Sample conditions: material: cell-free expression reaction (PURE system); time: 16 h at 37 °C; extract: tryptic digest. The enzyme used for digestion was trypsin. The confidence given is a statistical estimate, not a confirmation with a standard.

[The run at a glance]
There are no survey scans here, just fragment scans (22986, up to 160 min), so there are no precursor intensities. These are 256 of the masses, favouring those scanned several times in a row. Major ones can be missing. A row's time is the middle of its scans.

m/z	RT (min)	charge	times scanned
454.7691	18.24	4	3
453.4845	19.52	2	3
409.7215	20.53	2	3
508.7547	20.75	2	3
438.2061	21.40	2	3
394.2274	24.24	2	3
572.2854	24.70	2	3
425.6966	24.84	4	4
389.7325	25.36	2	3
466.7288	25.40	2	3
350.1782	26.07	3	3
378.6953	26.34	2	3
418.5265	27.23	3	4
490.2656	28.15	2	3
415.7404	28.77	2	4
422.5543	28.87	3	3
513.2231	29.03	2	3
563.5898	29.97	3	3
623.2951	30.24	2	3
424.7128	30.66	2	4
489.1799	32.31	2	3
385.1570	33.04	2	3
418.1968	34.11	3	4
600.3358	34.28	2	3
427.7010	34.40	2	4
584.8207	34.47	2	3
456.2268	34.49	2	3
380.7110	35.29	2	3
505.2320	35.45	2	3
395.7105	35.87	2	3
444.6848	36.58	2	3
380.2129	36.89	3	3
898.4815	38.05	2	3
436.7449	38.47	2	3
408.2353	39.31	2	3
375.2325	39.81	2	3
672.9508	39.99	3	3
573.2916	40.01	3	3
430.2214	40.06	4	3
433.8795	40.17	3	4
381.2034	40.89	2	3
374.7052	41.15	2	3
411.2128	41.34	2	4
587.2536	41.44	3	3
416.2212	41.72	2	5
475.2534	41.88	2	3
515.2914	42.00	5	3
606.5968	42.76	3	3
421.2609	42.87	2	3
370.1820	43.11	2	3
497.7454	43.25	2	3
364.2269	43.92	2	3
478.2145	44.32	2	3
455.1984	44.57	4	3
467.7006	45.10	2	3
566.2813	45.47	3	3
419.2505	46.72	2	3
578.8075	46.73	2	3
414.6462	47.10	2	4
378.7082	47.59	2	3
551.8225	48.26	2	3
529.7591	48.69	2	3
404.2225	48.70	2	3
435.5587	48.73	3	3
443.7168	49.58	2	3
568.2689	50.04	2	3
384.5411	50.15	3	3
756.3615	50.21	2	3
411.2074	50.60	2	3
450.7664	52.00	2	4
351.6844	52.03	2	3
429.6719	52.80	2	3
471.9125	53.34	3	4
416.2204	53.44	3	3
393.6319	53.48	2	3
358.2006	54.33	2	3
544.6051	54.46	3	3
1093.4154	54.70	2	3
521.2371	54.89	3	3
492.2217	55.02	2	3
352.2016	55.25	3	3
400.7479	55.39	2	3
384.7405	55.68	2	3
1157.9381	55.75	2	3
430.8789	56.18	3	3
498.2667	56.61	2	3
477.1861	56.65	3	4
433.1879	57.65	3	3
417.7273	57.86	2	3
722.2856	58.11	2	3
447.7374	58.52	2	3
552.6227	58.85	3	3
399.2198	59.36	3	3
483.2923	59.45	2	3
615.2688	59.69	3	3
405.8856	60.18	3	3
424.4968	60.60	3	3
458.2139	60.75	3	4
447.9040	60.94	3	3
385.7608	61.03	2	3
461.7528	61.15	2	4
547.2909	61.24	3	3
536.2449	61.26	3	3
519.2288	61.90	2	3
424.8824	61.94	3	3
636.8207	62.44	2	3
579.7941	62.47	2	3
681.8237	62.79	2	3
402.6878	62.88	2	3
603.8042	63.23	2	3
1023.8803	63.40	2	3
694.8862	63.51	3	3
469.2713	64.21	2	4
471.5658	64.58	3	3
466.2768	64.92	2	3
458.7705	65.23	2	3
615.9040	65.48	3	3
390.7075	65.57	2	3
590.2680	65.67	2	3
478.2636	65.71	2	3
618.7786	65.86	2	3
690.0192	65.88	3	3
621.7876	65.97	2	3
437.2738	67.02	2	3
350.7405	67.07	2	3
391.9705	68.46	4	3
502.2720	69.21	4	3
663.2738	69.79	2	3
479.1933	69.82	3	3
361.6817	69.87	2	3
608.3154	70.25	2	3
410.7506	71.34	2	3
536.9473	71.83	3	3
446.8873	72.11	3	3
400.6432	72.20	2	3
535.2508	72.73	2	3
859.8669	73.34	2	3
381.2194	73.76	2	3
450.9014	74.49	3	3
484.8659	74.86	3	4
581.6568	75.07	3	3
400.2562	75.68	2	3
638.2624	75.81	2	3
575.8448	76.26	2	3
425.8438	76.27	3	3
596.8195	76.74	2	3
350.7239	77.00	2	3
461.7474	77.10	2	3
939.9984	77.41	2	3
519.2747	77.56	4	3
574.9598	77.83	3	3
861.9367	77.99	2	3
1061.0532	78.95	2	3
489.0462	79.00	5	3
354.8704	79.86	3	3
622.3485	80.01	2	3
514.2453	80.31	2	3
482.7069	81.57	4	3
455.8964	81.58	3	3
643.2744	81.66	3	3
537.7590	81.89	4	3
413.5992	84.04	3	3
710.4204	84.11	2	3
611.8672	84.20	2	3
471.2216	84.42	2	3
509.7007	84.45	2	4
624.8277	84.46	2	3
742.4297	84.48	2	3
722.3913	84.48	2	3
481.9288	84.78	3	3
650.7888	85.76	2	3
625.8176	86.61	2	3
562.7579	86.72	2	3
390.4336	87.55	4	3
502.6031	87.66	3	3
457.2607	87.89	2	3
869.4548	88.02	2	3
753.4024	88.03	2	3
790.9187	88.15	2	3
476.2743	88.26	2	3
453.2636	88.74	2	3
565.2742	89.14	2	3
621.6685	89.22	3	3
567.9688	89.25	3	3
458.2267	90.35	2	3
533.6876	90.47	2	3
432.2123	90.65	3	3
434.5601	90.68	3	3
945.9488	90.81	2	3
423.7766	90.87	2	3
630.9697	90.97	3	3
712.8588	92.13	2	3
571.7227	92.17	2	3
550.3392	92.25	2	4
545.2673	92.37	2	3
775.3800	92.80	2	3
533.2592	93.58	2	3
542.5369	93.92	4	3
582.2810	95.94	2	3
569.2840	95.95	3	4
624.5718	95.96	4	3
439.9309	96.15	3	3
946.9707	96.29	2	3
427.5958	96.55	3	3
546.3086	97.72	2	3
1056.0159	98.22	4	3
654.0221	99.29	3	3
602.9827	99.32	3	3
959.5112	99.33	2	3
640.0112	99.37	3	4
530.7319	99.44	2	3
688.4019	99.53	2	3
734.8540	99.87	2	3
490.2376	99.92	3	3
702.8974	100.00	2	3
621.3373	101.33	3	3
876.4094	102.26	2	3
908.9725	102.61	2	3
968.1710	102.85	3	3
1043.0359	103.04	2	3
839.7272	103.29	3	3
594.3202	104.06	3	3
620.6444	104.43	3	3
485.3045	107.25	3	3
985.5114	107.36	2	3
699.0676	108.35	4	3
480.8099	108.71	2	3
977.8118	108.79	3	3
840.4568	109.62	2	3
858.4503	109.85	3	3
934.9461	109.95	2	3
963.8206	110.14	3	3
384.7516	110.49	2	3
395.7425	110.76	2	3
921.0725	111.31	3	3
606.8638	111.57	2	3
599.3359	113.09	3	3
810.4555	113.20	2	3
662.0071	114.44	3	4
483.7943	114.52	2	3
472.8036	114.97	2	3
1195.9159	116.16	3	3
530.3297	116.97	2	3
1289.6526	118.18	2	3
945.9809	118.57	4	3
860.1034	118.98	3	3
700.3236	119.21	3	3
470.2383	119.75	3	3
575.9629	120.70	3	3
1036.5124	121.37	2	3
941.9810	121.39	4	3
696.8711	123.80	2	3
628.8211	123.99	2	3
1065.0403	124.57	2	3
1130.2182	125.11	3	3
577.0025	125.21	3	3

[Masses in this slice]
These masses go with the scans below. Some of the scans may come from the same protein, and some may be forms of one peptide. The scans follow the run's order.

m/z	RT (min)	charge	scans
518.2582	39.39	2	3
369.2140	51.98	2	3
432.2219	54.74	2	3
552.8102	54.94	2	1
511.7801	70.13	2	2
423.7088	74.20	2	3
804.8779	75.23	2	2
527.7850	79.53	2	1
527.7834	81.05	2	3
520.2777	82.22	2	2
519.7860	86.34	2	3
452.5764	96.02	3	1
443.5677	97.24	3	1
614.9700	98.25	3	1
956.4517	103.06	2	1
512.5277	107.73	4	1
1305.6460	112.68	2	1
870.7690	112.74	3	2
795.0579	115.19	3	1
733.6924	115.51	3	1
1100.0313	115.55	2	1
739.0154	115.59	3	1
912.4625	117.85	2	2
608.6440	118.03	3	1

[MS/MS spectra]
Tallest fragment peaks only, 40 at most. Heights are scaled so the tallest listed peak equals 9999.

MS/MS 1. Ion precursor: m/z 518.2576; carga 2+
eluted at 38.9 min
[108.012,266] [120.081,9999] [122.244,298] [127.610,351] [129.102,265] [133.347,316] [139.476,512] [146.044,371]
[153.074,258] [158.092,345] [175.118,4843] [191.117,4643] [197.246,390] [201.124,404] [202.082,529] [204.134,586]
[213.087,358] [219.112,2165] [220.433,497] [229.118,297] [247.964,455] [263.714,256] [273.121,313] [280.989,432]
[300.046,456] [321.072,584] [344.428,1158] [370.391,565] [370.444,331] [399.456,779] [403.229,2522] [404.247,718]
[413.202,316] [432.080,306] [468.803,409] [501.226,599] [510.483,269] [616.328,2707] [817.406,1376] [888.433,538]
Ion assignments:
* 204.134 = y2 +GK
* 404.247 = y4 +VT
* 616.328 = y6 +PD
* 817.406 = y8 +SN
* 888.433 = y9 +A
* 219.112 = b2 +FA
* 129.102 = y1-H2O
* 191.117 = a2
* 201.124 = internal VT
* 202.082 = internal SN
* 213.087 = internal PD
* 273.121 = internal ASN
* 413.202 = internal PDVT
* 120.081 = imm. F
Best candidate: FASNPDVTGK
P(correct): 0.99

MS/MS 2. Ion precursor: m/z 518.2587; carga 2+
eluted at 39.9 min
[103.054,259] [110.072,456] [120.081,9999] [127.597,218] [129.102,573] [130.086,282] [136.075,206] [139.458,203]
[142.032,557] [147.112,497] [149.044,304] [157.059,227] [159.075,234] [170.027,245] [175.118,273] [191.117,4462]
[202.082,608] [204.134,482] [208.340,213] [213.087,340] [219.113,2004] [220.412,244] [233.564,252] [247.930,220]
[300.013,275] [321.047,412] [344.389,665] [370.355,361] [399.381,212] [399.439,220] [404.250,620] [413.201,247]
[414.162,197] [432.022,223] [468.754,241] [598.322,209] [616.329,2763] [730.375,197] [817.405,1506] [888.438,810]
Same precursor as scan 1. Recurring here: that scan's b2, y2, y4, y6, y8 and y9.
Ion assignments:
* 147.112 = y1 +K
* 204.134 = y2 +G
* 404.250 = y4 +VT
* 616.329 = y6 +PD
* 730.375 = y7 +N
* 817.405 = y8 +S
* 888.438 = y9 +A
* 219.113 = b2 +FA
* 129.102 = y1-H2O
* 130.086 = y1-NH3
* 598.322 = y6-H2O
* 191.117 = a2
* 159.075 = internal AS
* 202.082 = internal SN
* 213.087 = internal PD
* 413.201 = internal PDVT
* 414.162 = internal SNPD
* 120.081 = imm. F
Best candidate: FASNPDVTGK
P(correct): 0.99

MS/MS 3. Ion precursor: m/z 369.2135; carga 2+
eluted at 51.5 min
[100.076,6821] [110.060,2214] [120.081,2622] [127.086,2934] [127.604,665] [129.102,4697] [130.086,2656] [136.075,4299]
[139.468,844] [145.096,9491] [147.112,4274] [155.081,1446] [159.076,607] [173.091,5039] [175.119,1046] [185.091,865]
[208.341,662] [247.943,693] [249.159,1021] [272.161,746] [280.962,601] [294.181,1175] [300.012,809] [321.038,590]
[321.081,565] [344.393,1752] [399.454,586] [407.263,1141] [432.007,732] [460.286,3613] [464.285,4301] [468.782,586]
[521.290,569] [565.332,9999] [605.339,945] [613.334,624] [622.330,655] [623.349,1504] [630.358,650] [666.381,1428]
Ion assignments:
* 147.112 = y1 +K
* 294.181 = y2 +F
* 407.263 = y3 +L
* 464.285 = y4 +G
* 565.332 = y5 +T
* 666.381 = y6 +T
* 173.091 = b2 +AT
* 129.102 = y1-H2O
* 130.086 = y1-NH3
* 155.081 = b2-H2O
* 145.096 = a2
* 159.076 = internal TG
* 272.161 = internal TGL
* 120.081 = imm. F
Best candidate: ATTGLFK
P(correct): 0.99

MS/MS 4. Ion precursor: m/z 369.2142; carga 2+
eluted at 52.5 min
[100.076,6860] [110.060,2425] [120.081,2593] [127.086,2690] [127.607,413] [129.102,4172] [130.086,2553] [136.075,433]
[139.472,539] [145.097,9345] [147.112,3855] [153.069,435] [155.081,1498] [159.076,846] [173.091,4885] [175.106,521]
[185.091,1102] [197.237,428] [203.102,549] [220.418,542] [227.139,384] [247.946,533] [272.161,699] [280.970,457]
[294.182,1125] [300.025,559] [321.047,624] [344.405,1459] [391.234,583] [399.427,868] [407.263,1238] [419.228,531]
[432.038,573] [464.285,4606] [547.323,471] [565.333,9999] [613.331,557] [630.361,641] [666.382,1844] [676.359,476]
The same precursor as scan 3. Recurring here: that scan's b2, y1, y2, y3, y4, y5 and y6.
Ion assignments:
* 147.112 = y1 +K
* 294.182 = y2 +F
* 407.263 = y3 +L
* 464.285 = y4 +G
* 565.333 = y5 +T
* 666.382 = y6 +T
* 173.091 = b2 +AT
* 129.102 = y1-H2O
* 130.086 = y1-NH3
* 547.323 = y5-H2O
* 155.081 = b2-H2O
* 145.097 = a2
* 159.076 = internal TG
* 175.106 = internal TT-CO
* 185.091 = internal TT-H2O
* 203.102 = internal TT
* 272.161 = internal TGL
* 419.228 = internal TGLF
* 120.081 = imm. F
Best candidate: ATTGLFK
P(correct): 0.99

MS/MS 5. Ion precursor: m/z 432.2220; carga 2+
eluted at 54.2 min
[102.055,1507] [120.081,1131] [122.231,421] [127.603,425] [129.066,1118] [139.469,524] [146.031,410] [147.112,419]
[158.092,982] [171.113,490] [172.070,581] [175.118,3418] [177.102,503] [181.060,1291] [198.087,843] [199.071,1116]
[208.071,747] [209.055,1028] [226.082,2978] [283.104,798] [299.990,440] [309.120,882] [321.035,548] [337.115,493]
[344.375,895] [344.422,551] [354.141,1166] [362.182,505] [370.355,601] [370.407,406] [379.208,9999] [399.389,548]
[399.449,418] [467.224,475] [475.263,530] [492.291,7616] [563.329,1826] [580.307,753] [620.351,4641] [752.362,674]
Ion assignments:
* 175.118 = y1 +R
* 379.208 = y3 +GF
* 492.291 = y4 +L
* 563.329 = y5 +A
* 620.351 = y6 +G
* 158.092 = y1-NH3
* 362.182 = y3-NH3
* 475.263 = y4-NH3
* 226.082 = b2-H2O
* 283.104 = b3-H2O
* 354.141 = b4-H2O
* 467.224 = b5-H2O
* 102.055 = a1
* 129.066 = internal GA
* 171.113 = internal LG
* 172.070 = internal NG
* 120.081 = imm. F
Best candidate: ENGALGFR
P(correct): 0.99

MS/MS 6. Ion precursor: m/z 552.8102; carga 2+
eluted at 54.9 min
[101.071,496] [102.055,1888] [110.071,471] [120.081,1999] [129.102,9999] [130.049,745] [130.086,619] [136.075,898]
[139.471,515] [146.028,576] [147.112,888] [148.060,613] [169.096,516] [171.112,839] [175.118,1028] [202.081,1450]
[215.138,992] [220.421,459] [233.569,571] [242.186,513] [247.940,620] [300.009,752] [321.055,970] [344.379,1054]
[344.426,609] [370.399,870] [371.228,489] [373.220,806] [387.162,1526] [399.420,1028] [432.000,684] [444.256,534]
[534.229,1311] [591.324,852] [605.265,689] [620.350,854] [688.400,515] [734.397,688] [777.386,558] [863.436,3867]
Ion assignments:
* 175.118 = y1 +R
* 620.350 = y6
* 734.397 = y7 +N
* 863.436 = y8 +E
* 242.186 = b2 +LK
* 371.228 = b3 +E
* 102.055 = imm. E
* 120.081 = imm. F
Best candidate: LKENGALGFR
P(correct): 0.70

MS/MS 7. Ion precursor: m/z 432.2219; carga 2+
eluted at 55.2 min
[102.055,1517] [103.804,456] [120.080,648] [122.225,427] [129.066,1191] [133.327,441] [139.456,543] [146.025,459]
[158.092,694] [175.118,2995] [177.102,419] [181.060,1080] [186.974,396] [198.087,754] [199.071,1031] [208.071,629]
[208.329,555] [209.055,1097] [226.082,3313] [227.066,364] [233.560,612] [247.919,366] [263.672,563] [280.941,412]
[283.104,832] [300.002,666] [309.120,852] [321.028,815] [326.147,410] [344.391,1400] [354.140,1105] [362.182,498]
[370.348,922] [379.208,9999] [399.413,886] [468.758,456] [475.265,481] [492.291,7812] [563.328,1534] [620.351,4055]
Same precursor as scan 5. The peaks in common include scan 5's y1, y3, y4, y5 and y6.
Ion assignments:
* 175.118 = y1 +R
* 379.208 = y3 +GF
* 492.291 = y4 +L
* 563.328 = y5 +A
* 620.351 = y6 +G
* 158.092 = y1-NH3
* 362.182 = y3-NH3
* 475.265 = y4-NH3
* 226.082 = b2-H2O
* 227.066 = b2-NH3
* 283.104 = b3-H2O
* 354.140 = b4-H2O
* 102.055 = a1
* 129.066 = internal GA
* 120.080 = imm. F
Best candidate: ENGALGFR
P(correct): 0.99

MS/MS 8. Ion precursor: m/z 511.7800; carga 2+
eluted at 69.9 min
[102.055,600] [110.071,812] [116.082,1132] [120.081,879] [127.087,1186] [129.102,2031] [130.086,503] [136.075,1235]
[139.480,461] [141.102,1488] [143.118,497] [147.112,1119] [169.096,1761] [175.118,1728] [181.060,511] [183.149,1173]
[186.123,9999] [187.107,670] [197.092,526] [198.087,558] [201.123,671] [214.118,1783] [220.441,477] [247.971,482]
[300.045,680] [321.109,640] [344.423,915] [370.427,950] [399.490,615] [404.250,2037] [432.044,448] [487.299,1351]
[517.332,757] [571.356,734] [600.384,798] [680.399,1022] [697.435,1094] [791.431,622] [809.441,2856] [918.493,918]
Ion assignments:
* 147.112 = y1 +K
* 404.250 = y4 +SGL
* 517.332 = y5 +I
* 680.399 = y6 +Y
* 809.441 = y7 +E
* 214.118 = b2 +NV
* 129.102 = y1-H2O
* 130.086 = y1-NH3
* 791.431 = y7-H2O
* 197.092 = b2-NH3
* 186.123 = a2
* 201.123 = internal IS
* 102.055 = imm. E
* 136.075 = imm. Y
Best candidate: NVEYISGLK
P(correct): 0.99

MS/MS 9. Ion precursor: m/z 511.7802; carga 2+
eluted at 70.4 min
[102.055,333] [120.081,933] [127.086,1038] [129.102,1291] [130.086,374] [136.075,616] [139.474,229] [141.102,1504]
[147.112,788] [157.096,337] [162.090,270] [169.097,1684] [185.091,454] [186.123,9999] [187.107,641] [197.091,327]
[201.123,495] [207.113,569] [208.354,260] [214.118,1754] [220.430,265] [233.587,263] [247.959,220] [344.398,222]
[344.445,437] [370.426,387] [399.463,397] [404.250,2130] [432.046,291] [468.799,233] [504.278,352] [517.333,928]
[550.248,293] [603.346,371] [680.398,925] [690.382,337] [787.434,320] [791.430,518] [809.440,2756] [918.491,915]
The same precursor as scan 8. The peaks in common include that scan's b2, y1, y4, y5, y6 and y7.
Ion assignments:
* 147.112 = y1 +K
* 404.250 = y4 +SGL
* 517.333 = y5 +I
* 680.398 = y6 +Y
* 809.440 = y7 +E
* 214.118 = b2 +NV
* 129.102 = y1-H2O
* 130.086 = y1-NH3
* 791.430 = y7-H2O
* 197.091 = b2-NH3
* 186.123 = a2
* 201.123 = internal IS
* 102.055 = imm. E
* 136.075 = imm. Y
Best candidate: NVEYISGLK
P(correct): 0.99

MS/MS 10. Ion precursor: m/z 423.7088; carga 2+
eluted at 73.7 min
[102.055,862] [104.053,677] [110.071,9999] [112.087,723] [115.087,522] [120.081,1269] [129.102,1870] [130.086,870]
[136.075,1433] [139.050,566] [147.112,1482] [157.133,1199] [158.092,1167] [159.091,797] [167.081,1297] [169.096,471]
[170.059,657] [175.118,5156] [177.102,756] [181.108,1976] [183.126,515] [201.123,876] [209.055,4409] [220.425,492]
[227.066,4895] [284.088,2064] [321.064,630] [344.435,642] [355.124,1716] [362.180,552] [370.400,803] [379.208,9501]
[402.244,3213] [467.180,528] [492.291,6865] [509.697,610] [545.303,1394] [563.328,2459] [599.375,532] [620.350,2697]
Against scan 7, the neutral mass is about 17.03 Da lighter. The peaks in common include that scan's y1, y3, y4, y5 and y6.
Ion assignments:
* 175.118 = y1 +R
* 379.208 = y3 +GF
* 492.291 = y4 +L
* 563.328 = y5 +A
* 620.350 = y6 +G
* 227.066 = b2 +EN(-17.03)
* 284.088 = b3 +G
* 355.124 = b4 +A
* 158.092 = y1-NH3
* 362.180 = y3-NH3
* 209.055 = b2-H2O
* 102.055 = a1
* 112.087 = imm. R-NH3
* 120.081 = imm. F
Best candidate: EN(-17.03)GALGFR
P(correct): 0.75

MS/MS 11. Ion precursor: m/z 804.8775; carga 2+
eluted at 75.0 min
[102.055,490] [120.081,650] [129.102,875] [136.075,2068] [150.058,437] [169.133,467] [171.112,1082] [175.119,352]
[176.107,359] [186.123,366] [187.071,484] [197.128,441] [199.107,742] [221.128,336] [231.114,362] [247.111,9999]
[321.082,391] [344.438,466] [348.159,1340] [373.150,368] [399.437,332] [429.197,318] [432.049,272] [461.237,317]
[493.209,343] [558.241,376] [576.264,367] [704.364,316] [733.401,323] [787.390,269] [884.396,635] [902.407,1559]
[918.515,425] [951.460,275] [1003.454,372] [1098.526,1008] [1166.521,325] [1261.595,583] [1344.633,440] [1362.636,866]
Ion assignments:
* 150.058 = y1 +M
* 247.111 = y2 +P
* 348.159 = y3 +T
* 171.112 = b2 +LG
* 429.197 = b4 +EE
* 558.241 = b5 +E
* 787.390 = b7 +TK
* 902.407 = b8 +D
* 1098.526 = b10 +PV
* 1261.595 = b11 +Y
* 1362.636 = b12 +T
* 493.209 = y4-H2O
* 884.396 = b8-H2O
* 1344.633 = b12-H2O
* 169.133 = internal PV-CO
* 187.071 = internal GE
* 197.128 = internal PV
* 199.107 = internal TP
* 461.237 = internal PVYT
* 102.055 = imm. E
* 136.075 = imm. Y
Best candidate: LGEEETKDPVYTPM
P(correct): 0.99

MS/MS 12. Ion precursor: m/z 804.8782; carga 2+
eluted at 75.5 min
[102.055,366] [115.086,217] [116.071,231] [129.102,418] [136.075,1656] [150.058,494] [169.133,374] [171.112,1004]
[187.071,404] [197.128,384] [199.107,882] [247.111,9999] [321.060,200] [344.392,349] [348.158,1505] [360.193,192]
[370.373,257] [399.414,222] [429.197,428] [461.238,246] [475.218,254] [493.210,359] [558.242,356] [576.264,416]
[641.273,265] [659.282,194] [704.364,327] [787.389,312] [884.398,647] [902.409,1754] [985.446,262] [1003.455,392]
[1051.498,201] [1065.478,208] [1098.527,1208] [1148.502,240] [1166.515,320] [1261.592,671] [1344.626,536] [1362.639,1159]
Same precursor as scan 11. Recurring here: scan 11's b7, b8, b10, b11, b12, y1, y2 and y3.
Ion assignments:
* 150.058 = y1 +M
* 247.111 = y2 +P
* 348.158 = y3 +T
* 1051.498 = y9
* 171.112 = b2 +LG
* 429.197 = b4 +EE
* 558.242 = b5 +E
* 659.282 = b6 +T
* 787.389 = b7 +K
* 902.409 = b8 +D
* 1098.527 = b10 +PV
* 1261.592 = b11 +Y
* 1362.639 = b12 +T
* 493.210 = y4-H2O
* 641.273 = b6-H2O
* 884.398 = b8-H2O
* 1344.626 = b12-H2O
* 169.133 = internal PV-CO
* 187.071 = internal GE
* 197.128 = internal PV
* 199.107 = internal TP
* 360.193 = internal PVY
* 461.238 = internal PVYT
* 475.218 = internal DPVY
* 102.055 = imm. E
* 136.075 = imm. Y
Best candidate: LGEEETKDPVYTPM
P(correct): 0.99

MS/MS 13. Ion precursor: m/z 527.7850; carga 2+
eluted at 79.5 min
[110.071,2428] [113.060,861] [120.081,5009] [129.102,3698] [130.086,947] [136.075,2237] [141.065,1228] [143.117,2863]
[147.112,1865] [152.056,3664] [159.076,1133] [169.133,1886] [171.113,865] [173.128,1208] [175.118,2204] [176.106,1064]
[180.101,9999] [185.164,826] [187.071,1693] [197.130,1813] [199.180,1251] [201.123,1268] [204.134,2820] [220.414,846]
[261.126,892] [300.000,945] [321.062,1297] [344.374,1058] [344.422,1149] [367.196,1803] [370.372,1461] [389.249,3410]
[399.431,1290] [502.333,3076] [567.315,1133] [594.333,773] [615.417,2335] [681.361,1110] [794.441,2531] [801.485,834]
Ion assignments:
* 147.112 = y1 +K
* 204.134 = y2 +G
* 367.196 = y3 +Y
* 567.315 = y5 +SL
* 681.361 = y6 +N
* 794.441 = y7 +L
* 261.126 = b2 +LM(+15.99)
* 129.102 = y1-H2O
* 130.086 = y1-NH3
* 197.130 = b2-CH4SO
* 136.075 = imm. Y
Best candidate: LM(+15.99)LNSLYGK
P(correct): 0.99

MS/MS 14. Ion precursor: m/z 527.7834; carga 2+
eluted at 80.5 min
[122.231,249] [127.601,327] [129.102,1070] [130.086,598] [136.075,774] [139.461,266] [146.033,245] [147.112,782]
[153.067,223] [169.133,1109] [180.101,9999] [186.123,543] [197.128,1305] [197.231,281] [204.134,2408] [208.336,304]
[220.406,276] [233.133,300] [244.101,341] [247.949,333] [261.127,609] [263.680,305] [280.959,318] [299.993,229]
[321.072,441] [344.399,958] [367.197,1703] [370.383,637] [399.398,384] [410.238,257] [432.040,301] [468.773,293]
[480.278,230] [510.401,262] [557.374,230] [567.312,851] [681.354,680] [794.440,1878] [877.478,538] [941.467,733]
The same precursor as scan 13. The peaks in common include that scan's b2, y1, y2, y3, y5, y6 and y7.
Ion assignments:
* 147.112 = y1 +K
* 204.134 = y2 +G
* 367.197 = y3 +Y
* 480.278 = y4 +L
* 567.312 = y5 +S
* 681.354 = y6 +N
* 794.440 = y7 +L
* 941.467 = y8 +M(+15.99)
* 261.127 = b2 +LM(+15.99)
* 129.102 = y1-H2O
* 130.086 = y1-NH3
* 186.123 = y2-H2O
* 877.478 = y8-CH4SO
* 197.128 = b2-CH4SO
* 233.133 = a2
* 136.075 = imm. Y
Best candidate: LM(+15.99)LNSLYGK
P(correct): 0.99

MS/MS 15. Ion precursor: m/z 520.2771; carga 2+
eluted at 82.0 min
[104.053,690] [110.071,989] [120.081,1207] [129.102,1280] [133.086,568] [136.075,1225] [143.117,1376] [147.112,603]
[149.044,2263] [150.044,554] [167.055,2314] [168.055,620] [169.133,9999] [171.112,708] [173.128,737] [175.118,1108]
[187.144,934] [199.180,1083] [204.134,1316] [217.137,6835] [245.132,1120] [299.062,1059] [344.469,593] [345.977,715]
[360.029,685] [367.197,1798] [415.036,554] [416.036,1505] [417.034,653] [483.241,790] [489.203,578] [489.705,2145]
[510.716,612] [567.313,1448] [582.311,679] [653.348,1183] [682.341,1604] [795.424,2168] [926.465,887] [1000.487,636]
Compared with scan 14, this peptide measures about 15.01 Da lighter. Shared peaks include that scan's y1, y2, y3 and y5. Moved by the same mass: scan 14's y8 to 926.465.
Ion assignments:
* 147.112 = y1 +K
* 204.134 = y2 +G
* 367.197 = y3 +Y
* 567.313 = y5 +SL
* 682.341 = y6 +N(+0.98)
* 795.424 = y7 +L
* 926.465 = y8 +M
* 245.132 = b2 +LM
* 129.102 = y1-H2O
* 217.137 = a2
* 104.053 = imm. M
* 136.075 = imm. Y
Best candidate: LMLN(+0.98)SLYGK
P(correct): 0.99

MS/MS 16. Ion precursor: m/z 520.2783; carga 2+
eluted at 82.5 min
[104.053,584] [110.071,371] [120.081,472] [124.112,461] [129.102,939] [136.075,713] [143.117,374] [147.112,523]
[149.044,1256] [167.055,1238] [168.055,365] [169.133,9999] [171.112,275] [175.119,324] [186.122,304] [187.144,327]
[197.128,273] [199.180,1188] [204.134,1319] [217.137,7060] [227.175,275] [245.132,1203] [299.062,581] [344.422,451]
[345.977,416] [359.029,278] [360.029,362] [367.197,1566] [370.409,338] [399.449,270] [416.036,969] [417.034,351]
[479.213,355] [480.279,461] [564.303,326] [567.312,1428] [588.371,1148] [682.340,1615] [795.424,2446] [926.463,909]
Same precursor as scan 15. The peaks in common include scan 15's b2, y1, y2, y3, y5, y6, y7 and y8.
Ion assignments:
* 147.112 = y1 +K
* 204.134 = y2 +G
* 367.197 = y3 +Y
* 480.279 = y4 +L
* 567.312 = y5 +S
* 682.340 = y6 +N(+0.98)
* 795.424 = y7 +L
* 926.463 = y8 +M
* 245.132 = b2 +LM
* 129.102 = y1-H2O
* 186.122 = y2-H2O
* 217.137 = a2
* 479.213 = internal N(+0.98)SLY
* 104.053 = imm. M
* 136.075 = imm. Y
Best candidate: LMLN(+0.98)SLYGK
P(correct): 0.99

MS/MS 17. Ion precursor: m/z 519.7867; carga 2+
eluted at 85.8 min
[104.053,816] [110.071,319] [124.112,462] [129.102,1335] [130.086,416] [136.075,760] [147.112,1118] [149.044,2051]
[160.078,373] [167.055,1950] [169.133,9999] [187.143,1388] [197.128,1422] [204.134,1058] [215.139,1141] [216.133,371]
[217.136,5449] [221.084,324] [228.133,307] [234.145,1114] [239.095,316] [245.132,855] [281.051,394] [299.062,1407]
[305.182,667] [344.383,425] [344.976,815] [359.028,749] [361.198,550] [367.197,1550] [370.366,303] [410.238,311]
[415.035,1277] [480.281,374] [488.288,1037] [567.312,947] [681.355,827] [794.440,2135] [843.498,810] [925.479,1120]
Against scan 15, the neutral mass is about 0.98 Da lighter. Recurring here: scan 15's b2, y1, y2, y3 and y5. Moved by the same mass: that scan's y6 to 681.355, y7 to 794.440, y8 to 925.479.
Ion assignments:
* 147.112 = y1 +K
* 204.134 = y2 +G
* 367.197 = y3 +Y
* 480.281 = y4 +L
* 567.312 = y5 +S
* 681.355 = y6 +N
* 794.440 = y7 +L
* 925.479 = y8 +M
* 245.132 = b2 +LM
* 129.102 = y1-H2O
* 130.086 = y1-NH3
* 217.136 = a2
* 104.053 = imm. M
* 136.075 = imm. Y
Best candidate: LMLNSLYGK
P(correct): 0.99

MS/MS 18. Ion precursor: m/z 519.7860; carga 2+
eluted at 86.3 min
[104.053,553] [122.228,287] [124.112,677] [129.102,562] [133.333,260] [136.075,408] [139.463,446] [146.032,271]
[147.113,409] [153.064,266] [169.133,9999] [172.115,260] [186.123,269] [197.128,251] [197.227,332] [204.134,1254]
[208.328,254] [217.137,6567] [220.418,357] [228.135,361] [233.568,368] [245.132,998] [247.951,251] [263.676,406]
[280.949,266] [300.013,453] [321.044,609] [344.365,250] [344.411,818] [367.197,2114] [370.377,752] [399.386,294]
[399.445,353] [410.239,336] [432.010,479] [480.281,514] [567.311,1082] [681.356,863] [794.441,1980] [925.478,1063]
Same precursor as scan 17. The peaks in common include scan 17's y1, y2, y3, y4, y5, y6, y7 and y8.
Ion assignments:
* 147.113 = y1 +K
* 204.134 = y2 +G
* 367.197 = y3 +Y
* 480.281 = y4 +L
* 567.311 = y5 +S
* 681.356 = y6 +N
* 794.441 = y7 +L
* 925.478 = y8 +M
* 245.132 = b2 +LM
* 129.102 = y1-H2O
* 186.123 = y2-H2O
* 217.137 = a2
* 228.135 = internal LN
* 104.053 = imm. M
* 136.075 = imm. Y
Best candidate: LMLNSLYGK
P(correct): 0.99

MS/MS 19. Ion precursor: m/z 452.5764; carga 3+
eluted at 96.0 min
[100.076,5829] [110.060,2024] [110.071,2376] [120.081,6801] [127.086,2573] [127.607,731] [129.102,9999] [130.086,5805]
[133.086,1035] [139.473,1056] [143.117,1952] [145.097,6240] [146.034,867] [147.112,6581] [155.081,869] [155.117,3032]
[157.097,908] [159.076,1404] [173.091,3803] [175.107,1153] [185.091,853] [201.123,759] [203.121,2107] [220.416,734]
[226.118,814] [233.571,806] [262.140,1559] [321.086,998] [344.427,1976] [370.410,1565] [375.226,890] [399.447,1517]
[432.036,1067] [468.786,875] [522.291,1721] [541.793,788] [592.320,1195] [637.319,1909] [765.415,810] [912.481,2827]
Against scan 4, the neutral mass is about 618.29 Da heavier. Recurring here: scan 4's b2 and y1. Moved by the same mass: that scan's y2 to 912.481 (y7 here).
Ion assignments:
* 147.112 = y1 +K
* 262.140 = y2 +D
* 375.226 = y3 +I
* 522.291 = y4 +F
* 637.319 = y5 +D
* 765.415 = y6 +K
* 912.481 = y7 +F
* 541.793 = y9^2 +GL
* 592.320 = y10^2 +T
* 173.091 = b2 +AT
* 129.102 = y1-H2O
* 130.086 = y1-NH3
* 155.081 = b2-H2O
* 145.097 = a2
* 159.076 = internal TG
* 120.081 = imm. F
Best candidate: ATTGLFKDFIDK
P(correct): 0.99

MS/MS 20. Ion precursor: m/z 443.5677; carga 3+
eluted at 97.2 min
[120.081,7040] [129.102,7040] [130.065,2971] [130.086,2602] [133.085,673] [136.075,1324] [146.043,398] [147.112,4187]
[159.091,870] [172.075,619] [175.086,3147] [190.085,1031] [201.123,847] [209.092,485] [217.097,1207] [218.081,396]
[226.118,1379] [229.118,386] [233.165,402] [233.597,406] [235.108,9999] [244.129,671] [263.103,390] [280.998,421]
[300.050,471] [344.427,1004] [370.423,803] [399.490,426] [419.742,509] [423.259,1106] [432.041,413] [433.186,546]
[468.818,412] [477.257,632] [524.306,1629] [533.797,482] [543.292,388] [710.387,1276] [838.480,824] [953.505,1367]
Ion assignments:
* 147.112 = y1 +K
* 423.259 = y3 +YI
* 524.306 = y4 +T
* 710.387 = y5 +W
* 838.480 = y6 +K
* 419.742 = y6^2
* 953.505 = y7 +D
* 477.257 = y7^2
* 533.797 = y8^2 +I
* 263.103 = b2 +DF
* 129.102 = y1-H2O
* 130.086 = y1-NH3
* 235.108 = a2
* 201.123 = internal ID-CO
* 229.118 = internal ID
* 244.129 = internal DK
* 543.292 = internal IDKW
* 120.081 = imm. F
* 136.075 = imm. Y
* 159.091 = imm. W
Best candidate: DFIDKWTYIK
P(correct): 0.99

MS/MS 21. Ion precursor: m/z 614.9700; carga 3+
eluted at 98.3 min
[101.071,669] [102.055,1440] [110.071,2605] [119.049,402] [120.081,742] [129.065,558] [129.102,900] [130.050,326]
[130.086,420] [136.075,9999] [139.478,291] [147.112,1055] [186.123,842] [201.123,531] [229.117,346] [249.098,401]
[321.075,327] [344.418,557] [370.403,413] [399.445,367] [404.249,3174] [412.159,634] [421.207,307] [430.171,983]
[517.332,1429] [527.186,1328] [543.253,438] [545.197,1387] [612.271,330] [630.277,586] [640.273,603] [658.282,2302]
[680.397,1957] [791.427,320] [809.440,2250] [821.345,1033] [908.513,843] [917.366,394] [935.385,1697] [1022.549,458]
Against scan 9, the neutral mass is about 820.34 Da heavier. The peaks in common include that scan's y1, y4, y5, y6 and y7.
Ion assignments:
* 147.112 = y1 +K
* 404.249 = y4 +SGL
* 517.332 = y5 +I
* 680.397 = y6 +Y
* 809.440 = y7 +E
* 908.513 = y8 +V
* 1022.549 = y9 +N
* 430.171 = b3 +EHY
* 545.197 = b4 +D
* 658.282 = b5 +L
* 821.345 = b6 +Y
* 935.385 = b7 +N
* 129.102 = y1-H2O
* 130.086 = y1-NH3
* 791.427 = y7-H2O
* 249.098 = b2-H2O
* 412.159 = b3-H2O
* 527.186 = b4-H2O
* 640.273 = b5-H2O
* 102.055 = a1
* 201.123 = internal IS
* 229.117 = internal DL
* 421.207 = internal YISG
* 110.071 = imm. H
* 136.075 = imm. Y
Best candidate: EHYDLYNVEYISGLK
P(correct): 0.99

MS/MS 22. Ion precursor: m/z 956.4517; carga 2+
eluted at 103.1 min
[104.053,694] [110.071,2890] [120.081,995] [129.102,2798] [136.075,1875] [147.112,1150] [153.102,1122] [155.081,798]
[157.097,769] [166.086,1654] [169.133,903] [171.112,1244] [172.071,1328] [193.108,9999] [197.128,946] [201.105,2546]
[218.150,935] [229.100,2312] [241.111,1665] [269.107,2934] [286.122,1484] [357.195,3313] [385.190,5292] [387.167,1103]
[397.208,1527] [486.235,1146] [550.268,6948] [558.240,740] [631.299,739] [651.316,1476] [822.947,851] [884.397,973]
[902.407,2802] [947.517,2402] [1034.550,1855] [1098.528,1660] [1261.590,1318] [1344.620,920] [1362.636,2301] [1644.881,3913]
Compared with scan 12, this peptide measures about 303.15 Da heavier. Shared peaks include scan 12's b2, b5, b8, b10, b11 and b12. Moved by the same mass: that scan's y2 to 550.268 (y5 here), y3 to 651.316 (y6 here).
Ion assignments:
* 166.086 = y1 +F
* 550.268 = y5
* 651.316 = y6 +T
* 171.112 = b2 +LG
* 558.240 = b5 +EEE
* 902.407 = b8 +TKD
* 1098.528 = b10 +PV
* 1261.590 = b11 +Y
* 631.299 = b11^2
* 1362.636 = b12 +T
* 153.102 = b2-H2O
* 884.397 = b8-H2O
* 1344.620 = b12-H2O
* 286.122 = internal PMG
* 385.190 = internal PMGV
* 387.167 = internal TPMG
* 104.053 = imm. M
* 120.081 = imm. F
* 136.075 = imm. Y
Best candidate: LGEEETKDPVYTPMGVF
P(correct): 0.90

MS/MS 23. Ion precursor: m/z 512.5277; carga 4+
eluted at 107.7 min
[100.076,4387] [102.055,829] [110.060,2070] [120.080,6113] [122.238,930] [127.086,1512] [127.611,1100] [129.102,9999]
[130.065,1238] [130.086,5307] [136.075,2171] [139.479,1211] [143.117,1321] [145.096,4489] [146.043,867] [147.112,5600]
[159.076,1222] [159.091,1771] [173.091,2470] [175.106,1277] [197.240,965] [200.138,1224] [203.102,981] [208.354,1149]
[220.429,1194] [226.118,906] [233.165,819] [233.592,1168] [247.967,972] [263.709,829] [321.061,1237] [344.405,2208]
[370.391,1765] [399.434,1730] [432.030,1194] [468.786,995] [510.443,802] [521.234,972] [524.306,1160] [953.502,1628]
Compared with scan 19, this peptide measures about 691.37 Da heavier. The peaks in common include that scan's b2 and y1. Shifted by that mass: scan 19's y2 to 953.502 (y7 here).
Ion assignments:
* 147.112 = y1 +K
* 524.306 = y4 +TYI
* 953.502 = y7 +DKW
* 173.091 = b2 +AT
* 129.102 = y1-H2O
* 130.086 = y1-NH3
* 145.096 = a2
* 120.080 = imm. F
* 136.075 = imm. Y
* 159.091 = imm. W
Best candidate: ATTGLFKDFIDKWTYIK
P(correct): 0.90

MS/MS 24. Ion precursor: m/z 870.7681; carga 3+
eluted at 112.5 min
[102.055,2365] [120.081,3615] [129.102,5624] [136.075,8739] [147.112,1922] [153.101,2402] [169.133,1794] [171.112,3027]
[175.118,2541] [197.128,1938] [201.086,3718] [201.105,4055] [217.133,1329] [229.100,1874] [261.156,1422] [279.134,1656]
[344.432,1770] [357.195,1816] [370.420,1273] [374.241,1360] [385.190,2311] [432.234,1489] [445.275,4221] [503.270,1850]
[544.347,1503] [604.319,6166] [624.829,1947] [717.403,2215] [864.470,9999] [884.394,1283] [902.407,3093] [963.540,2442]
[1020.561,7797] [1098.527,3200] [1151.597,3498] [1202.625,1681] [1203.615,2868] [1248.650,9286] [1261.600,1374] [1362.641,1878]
Against scan 22, the neutral mass is about 698.39 Da heavier. Recurring here: scan 22's b2, b8, b10, b11 and b12. Shifted by that mass: scan 22's y1 to 864.470 (y7 here), y5 to 1248.650 (y11 here).
Ion assignments:
* 175.118 = y1 +R
* 432.234 = y3 +WA
* 503.270 = y4 +A
* 604.319 = y5 +T
* 717.403 = y6 +I
* 864.470 = y7 +F
* 963.540 = y8 +V
* 1020.561 = y9 +G
* 1151.597 = y10 +M
* 1248.650 = y11 +P
* 624.829 = y11^2
* 171.112 = b2 +LG
* 902.407 = b8
* 1098.527 = b10 +PV
* 1261.600 = b11 +Y
* 1362.641 = b12 +T
* 153.101 = b2-H2O
* 385.190 = b7-H2O^2
* 884.394 = b8-H2O
* 169.133 = internal PV-CO
* 197.128 = internal PV
* 201.105 = internal PM-CO
* 229.100 = internal PM
* 102.055 = imm. E
* 120.081 = imm. F
* 136.075 = imm. Y
Best candidate: LGEEETKDPVYTPMGVFITAWAR
P(correct): 0.99

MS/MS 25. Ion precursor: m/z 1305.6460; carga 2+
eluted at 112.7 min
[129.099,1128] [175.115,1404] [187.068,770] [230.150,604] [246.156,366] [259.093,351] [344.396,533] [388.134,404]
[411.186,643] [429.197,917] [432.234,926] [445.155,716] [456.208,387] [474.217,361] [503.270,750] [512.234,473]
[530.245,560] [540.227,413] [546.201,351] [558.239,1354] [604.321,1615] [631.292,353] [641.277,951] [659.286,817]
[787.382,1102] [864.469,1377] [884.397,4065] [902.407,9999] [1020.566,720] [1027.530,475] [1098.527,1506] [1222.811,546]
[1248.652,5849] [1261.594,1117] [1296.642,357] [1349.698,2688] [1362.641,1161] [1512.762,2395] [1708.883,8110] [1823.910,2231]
The same neutral mass as scan 24, at another charge and at about the same time. Shared peaks include scan 24's b11, b12, y3, y4, y5, y7, y9 and y11.
Ion assignments:
* 246.156 = y2 +AR
* 432.234 = y3 +W
* 503.270 = y4 +A
* 604.321 = y5 +T
* 864.469 = y7 +FI
* 1020.566 = y9 +GV
* 1248.652 = y11 +PM
* 1349.698 = y12 +T
* 1512.762 = y13 +Y
* 1708.883 = y15 +PV
* 1823.910 = y16 +D
* 429.197 = b4
* 558.239 = b5 +E
* 659.286 = b6 +T
* 787.382 = b7 +K
* 902.407 = b8 +D
* 1098.527 = b10 +PV
* 1261.594 = b11 +Y
* 1362.641 = b12 +T
* 411.186 = b4-H2O
* 540.227 = b5-H2O
* 641.277 = b6-H2O
* 884.397 = b8-H2O
* 530.245 = a5
* 631.292 = a6
* 1296.642 = p-H2O^2
* 230.150 = internal TK
* 259.093 = internal EE
* 388.134 = internal EEE
* 445.155 = internal GEEE
* 474.217 = internal ETKD
Best candidate: LGEEETKDPVYTPMGVFITAWAR
P(correct): 0.99

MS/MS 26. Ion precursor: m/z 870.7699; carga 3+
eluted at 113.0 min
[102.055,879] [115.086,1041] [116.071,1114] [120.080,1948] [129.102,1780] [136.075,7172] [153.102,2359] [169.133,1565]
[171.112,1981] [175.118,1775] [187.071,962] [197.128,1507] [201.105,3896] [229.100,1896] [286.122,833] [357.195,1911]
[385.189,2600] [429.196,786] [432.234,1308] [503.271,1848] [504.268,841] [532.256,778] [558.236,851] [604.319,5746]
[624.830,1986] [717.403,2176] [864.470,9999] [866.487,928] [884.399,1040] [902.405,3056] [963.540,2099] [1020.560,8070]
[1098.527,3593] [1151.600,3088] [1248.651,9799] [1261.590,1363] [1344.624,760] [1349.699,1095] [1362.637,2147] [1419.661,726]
Same precursor as scan 24. The peaks in common include that scan's y5, y6, y7, y8, y9, y10, y11 and y11^2.
Ion assignments:
* 175.118 = y1 +R
* 432.234 = y3 +WA
* 503.271 = y4 +A
* 604.319 = y5 +T
* 717.403 = y6 +I
* 864.470 = y7 +F
* 963.540 = y8 +V
* 1020.560 = y9 +G
* 1151.600 = y10 +M
* 1248.651 = y11 +P
* 624.830 = y11^2
* 1349.699 = y12 +T
* 171.112 = b2 +LG
* 429.196 = b4 +EE
* 558.236 = b5 +E
* 902.405 = b8 +TKD
* 1098.527 = b10 +PV
* 1261.590 = b11 +Y
* 1362.637 = b12 +T
* 153.102 = b2-H2O
* 385.189 = b7-H2O^2
* 884.399 = b8-H2O
* 1344.624 = b12-H2O
* 169.133 = internal PV-CO
* 187.071 = internal GE
* 197.128 = internal PV
* 201.105 = internal PM-CO
* 229.100 = internal PM
* 286.122 = internal PMG
* 532.256 = internal PMGVF
* 102.055 = imm. E
* 120.080 = imm. F
* 136.075 = imm. Y
Best candidate: LGEEETKDPVYTPMGVFITAWAR
P(correct): 0.99

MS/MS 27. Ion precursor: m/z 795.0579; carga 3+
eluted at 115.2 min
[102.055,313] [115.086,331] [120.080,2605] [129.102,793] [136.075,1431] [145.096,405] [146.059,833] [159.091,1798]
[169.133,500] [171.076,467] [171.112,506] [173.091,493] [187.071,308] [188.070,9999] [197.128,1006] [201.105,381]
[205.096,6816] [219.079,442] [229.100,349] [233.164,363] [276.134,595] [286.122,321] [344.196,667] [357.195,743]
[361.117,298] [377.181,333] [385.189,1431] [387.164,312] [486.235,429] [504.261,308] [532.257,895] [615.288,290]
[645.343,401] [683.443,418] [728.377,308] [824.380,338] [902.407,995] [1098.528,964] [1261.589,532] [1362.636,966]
Relative to scan 25, the neutral mass is about 227.13 Da lighter. The peaks in common include scan 25's b8, b10, b11 and b12.
Ion assignments:
* 205.096 = y1 +W
* 276.134 = y2 +A
* 377.181 = y3 +T
* 171.112 = b2 +LG
* 902.407 = b8
* 1098.528 = b10 +PV
* 1261.589 = b11 +Y
* 1362.636 = b12 +T
* 824.380 = b15^2 +PMG
* 385.189 = b7-H2O^2
* 145.096 = internal TA-CO
* 169.133 = internal PV-CO
* 173.091 = internal TA
* 187.071 = internal GE
* 197.128 = internal PV
* 201.105 = internal PM-CO
* 229.100 = internal PM
* 286.122 = internal PMG
* 532.257 = internal PMGVF
* 645.343 = internal PMGVFI
* 102.055 = imm. E
* 120.080 = imm. F
* 136.075 = imm. Y
* 159.091 = imm. W
Best candidate: LGEEETKDPVYTPMGVFITAW
P(correct): 0.90

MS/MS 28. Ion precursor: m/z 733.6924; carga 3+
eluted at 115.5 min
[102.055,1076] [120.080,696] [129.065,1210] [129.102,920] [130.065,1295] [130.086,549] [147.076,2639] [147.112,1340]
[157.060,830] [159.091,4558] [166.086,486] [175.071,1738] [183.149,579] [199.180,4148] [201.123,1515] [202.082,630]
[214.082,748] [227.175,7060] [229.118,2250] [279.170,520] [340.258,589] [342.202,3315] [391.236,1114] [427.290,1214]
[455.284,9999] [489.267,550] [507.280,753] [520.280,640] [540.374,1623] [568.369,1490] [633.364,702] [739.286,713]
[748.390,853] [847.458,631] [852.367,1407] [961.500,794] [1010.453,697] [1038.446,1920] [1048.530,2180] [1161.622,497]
Ion assignments:
* 147.112 = y1 +K
* 391.236 = y3 +LM
* 520.280 = y4 +E
* 633.364 = y5 +L
* 748.390 = y6 +D
* 847.458 = y7 +V
* 961.500 = y8 +N
* 1048.530 = y9 +S
* 1161.622 = y10 +L
* 175.071 = b2 +SS
* 739.286 = b8
* 852.367 = b9 +L
* 1038.446 = b10 +W
* 129.102 = y1-H2O
* 130.086 = y1-NH3
* 157.060 = b2-H2O
* 214.082 = b3-H2O
* 147.076 = a2
* 1010.453 = a10
* 202.082 = internal SGG
* 102.055 = imm. E
* 159.091 = imm. W
Best candidate: SSGGEIADLWLSNVDLELMK plus a sodium ion in place of a proton (+21.982 Da), site not determined
P(correct): 0.90

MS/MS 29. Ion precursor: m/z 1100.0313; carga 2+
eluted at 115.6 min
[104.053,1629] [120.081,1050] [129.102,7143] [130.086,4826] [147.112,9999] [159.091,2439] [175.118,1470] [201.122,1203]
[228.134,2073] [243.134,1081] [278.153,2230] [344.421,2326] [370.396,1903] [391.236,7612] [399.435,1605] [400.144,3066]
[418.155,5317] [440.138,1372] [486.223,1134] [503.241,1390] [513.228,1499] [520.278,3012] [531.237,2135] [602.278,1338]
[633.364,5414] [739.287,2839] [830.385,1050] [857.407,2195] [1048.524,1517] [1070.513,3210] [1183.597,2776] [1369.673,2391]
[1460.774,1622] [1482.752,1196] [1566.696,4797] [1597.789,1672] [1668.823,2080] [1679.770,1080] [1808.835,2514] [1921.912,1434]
Same neutral mass and time as scan 28, whose b8, y3, y4, y5 and y9 recur. So it is probably the same peptide, though this scan can't settle it alone.
Ion assignments: nothing assigned
Best candidate: no confident match

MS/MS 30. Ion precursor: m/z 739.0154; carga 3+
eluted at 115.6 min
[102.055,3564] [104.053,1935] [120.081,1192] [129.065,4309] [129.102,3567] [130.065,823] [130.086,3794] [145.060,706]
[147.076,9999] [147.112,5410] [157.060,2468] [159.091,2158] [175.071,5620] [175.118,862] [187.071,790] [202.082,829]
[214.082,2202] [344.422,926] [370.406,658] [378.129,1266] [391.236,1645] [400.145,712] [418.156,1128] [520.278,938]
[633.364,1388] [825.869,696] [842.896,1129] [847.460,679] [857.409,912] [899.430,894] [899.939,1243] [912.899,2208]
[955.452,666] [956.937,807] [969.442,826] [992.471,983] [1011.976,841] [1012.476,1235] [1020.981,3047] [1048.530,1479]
Relative to scan 28, this peptide measures about 15.97 Da heavier. Recurring here: scan 28's b2, y1, y3, y4, y5, y7 and y9.
Ion assignments:
* 147.112 = y1 +K
* 391.236 = y3 +LM
* 520.278 = y4 +E
* 633.364 = y5 +L
* 847.460 = y7 +VD
* 1048.530 = y9 +SN
* 842.896 = y14^2
* 899.430 = y15^2 +I
* 992.471 = y17^2 +GE
* 1020.981 = y18^2 +G
* 175.071 = b2 +SS
* 418.156 = b5 +GGE
* 129.102 = y1-H2O
* 130.086 = y1-NH3
* 955.452 = y16-NH3^2
* 1011.976 = y18-H2O^2
* 1012.476 = y18-NH3^2
* 157.060 = b2-H2O
* 214.082 = b3-H2O
* 400.145 = b5-H2O
* 147.076 = a2
* 145.060 = internal SG
* 187.071 = internal GE
* 202.082 = internal SN
* 102.055 = imm. E
* 104.053 = imm. M
* 159.091 = imm. W
* 899.939 = y15^2+i
Best candidate: SSGGEIADLWLSNVDLELMK plus a calcium ion in place of two protons (+37.947 Da), site not determined
P(correct): 0.90

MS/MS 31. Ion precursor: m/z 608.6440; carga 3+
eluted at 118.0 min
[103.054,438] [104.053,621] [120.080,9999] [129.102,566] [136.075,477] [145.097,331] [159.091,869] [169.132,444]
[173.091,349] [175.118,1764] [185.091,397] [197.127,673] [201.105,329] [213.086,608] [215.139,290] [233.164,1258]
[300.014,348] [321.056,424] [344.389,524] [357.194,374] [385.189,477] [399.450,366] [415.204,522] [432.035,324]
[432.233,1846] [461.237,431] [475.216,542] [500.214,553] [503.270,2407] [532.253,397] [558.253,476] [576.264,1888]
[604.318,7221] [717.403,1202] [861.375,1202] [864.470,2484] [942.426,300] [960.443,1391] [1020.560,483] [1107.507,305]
Compared with scan 25, this peptide measures about 786.37 Da lighter. The peaks in common include that scan's y3, y4, y5, y7 and y9. Shifted by that mass: scan 25's b11 to 475.216 (b4 here), b12 to 576.264 (b5 here).
Ion assignments:
* 175.118 = y1 +R
* 432.233 = y3 +WA
* 503.270 = y4 +A
* 604.318 = y5 +T
* 717.403 = y6 +I
* 864.470 = y7 +F
* 1020.560 = y9 +GV
* 213.086 = b2 +DP
* 475.216 = b4 +VY
* 576.264 = b5 +T
* 861.375 = b8 +PMG
* 960.443 = b9 +V
* 1107.507 = b10 +F
* 415.204 = y3-NH3
* 558.253 = b5-H2O
* 942.426 = b9-H2O
* 185.091 = a2
* 145.097 = internal TA-CO
* 169.132 = internal PV-CO
* 173.091 = internal TA
* 197.127 = internal PV
* 215.139 = internal IT
* 385.189 = internal PMGV
* 461.237 = internal PVYT
* 532.253 = internal PMGVF
* 104.053 = imm. M
* 120.080 = imm. F
* 136.075 = imm. Y
* 159.091 = imm. W
Best candidate: DPVYTPMGVFITAWAR
P(correct): 0.99

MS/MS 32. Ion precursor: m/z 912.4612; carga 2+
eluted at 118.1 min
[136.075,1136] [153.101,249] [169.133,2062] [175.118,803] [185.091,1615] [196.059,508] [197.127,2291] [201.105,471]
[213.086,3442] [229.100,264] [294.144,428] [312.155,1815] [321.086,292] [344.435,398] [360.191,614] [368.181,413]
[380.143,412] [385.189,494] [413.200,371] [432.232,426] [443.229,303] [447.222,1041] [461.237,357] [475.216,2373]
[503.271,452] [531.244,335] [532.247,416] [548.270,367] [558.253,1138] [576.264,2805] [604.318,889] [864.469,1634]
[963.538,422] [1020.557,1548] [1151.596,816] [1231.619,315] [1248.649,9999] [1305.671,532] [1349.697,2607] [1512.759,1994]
Same neutral mass as scan 31, in a different charge state and at about the same time. Shared peaks include scan 31's b4, b5, y1, y3, y4, y5, y7 and y9.
Ion assignments:
* 175.118 = y1 +R
* 432.232 = y3 +WA
* 503.271 = y4 +A
* 604.318 = y5 +T
* 864.469 = y7 +FI
* 963.538 = y8 +V
* 1020.557 = y9 +G
* 1151.596 = y10 +M
* 1248.649 = y11 +P
* 1349.697 = y12 +T
* 1512.759 = y13 +Y
* 213.086 = b2 +DP
* 312.155 = b3 +V
* 475.216 = b4 +Y
* 576.264 = b5 +T
* 1231.619 = y11-NH3
* 294.144 = b3-H2O
* 558.253 = b5-H2O
* 185.091 = a2
* 447.222 = a4
* 548.270 = a5
* 169.133 = internal PV-CO
* 197.127 = internal PV
* 201.105 = internal PM-CO
* 229.100 = internal PM
* 360.191 = internal PVY
* 385.189 = internal PMGV
* 461.237 = internal PVYT
* 136.075 = imm. Y
Best candidate: DPVYTPMGVFITAWAR
P(correct): 0.99

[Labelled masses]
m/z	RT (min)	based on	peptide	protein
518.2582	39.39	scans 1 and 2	FASNPDVTGK	DNA polymerase (P03680)
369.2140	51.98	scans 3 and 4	ATTGLFK	DNA polymerase (P03680)
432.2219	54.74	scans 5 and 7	ENGALGFR	DNA polymerase (P03680)
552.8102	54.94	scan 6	LKENGALGFR (uncertain)	DNA polymerase (P03680), if the peptide is right
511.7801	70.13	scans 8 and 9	NVEYISGLK	DNA polymerase (P03680)
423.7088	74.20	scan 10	EN(-17.03)GALGFR (uncertain)	DNA polymerase (P03680), if the peptide is right
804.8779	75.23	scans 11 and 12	LGEEETKDPVYTPM	DNA polymerase (P03680)
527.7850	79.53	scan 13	LM(+15.99)LNSLYGK	DNA polymerase (P03680)
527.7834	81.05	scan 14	LM(+15.99)LNSLYGK	DNA polymerase (P03680)
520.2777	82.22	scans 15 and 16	LMLN(+0.98)SLYGK	DNA polymerase (P03680)
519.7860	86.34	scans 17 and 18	LMLNSLYGK	DNA polymerase (P03680)
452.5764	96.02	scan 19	ATTGLFKDFIDK	DNA polymerase (P03680)
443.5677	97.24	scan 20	DFIDKWTYIK	DNA polymerase (P03680)
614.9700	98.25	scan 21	EHYDLYNVEYISGLK	DNA polymerase (P03680)
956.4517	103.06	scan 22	LGEEETKDPVYTPMGVF	DNA polymerase (P03680)
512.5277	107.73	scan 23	ATTGLFKDFIDKWTYIK	DNA polymerase (P03680)
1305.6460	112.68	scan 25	LGEEETKDPVYTPMGVFITAWAR	DNA polymerase (P03680)
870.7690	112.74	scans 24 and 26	LGEEETKDPVYTPMGVFITAWAR	DNA polymerase (P03680)
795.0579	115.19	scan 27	LGEEETKDPVYTPMGVFITAW	DNA polymerase (P03680)
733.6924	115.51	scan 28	SSGGEIADLWLSNVDLELMK with a sodium ion in place of a proton (+21.982 Da) (unlocalised)	DNA polymerase (P03680)
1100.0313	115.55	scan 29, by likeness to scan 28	SSGGEIADLWLSNVDLELMK and a sodium ion in place of a proton (+21.982 Da), position not fixed by the fragments	DNA polymerase (P03680)
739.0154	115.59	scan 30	SSGGEIADLWLSNVDLELMK with a calcium ion in place of two protons (+37.947 Da) (unlocalised)	DNA polymerase (P03680)
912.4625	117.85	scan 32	DPVYTPMGVFITAWAR	DNA polymerase (P03680)
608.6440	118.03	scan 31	DPVYTPMGVFITAWAR	DNA polymerase (P03680)

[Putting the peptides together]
- Scans 1, 2, 3, 4, 5, 7, 8, 9, 11, 12, 13, 14, 15, 16, 17, 18, 19, 20, 21, 22, 23, 24, 25, 26, 27, 28, 30, 31 and 32: 15 peptides of DNA polymerase (2, P03680, Bacillus phage phi29). These scans cover residues 318-352, 355-371, 384-402 and 408-438 of its 575 residues. Scans 6 and 10 may belong here too.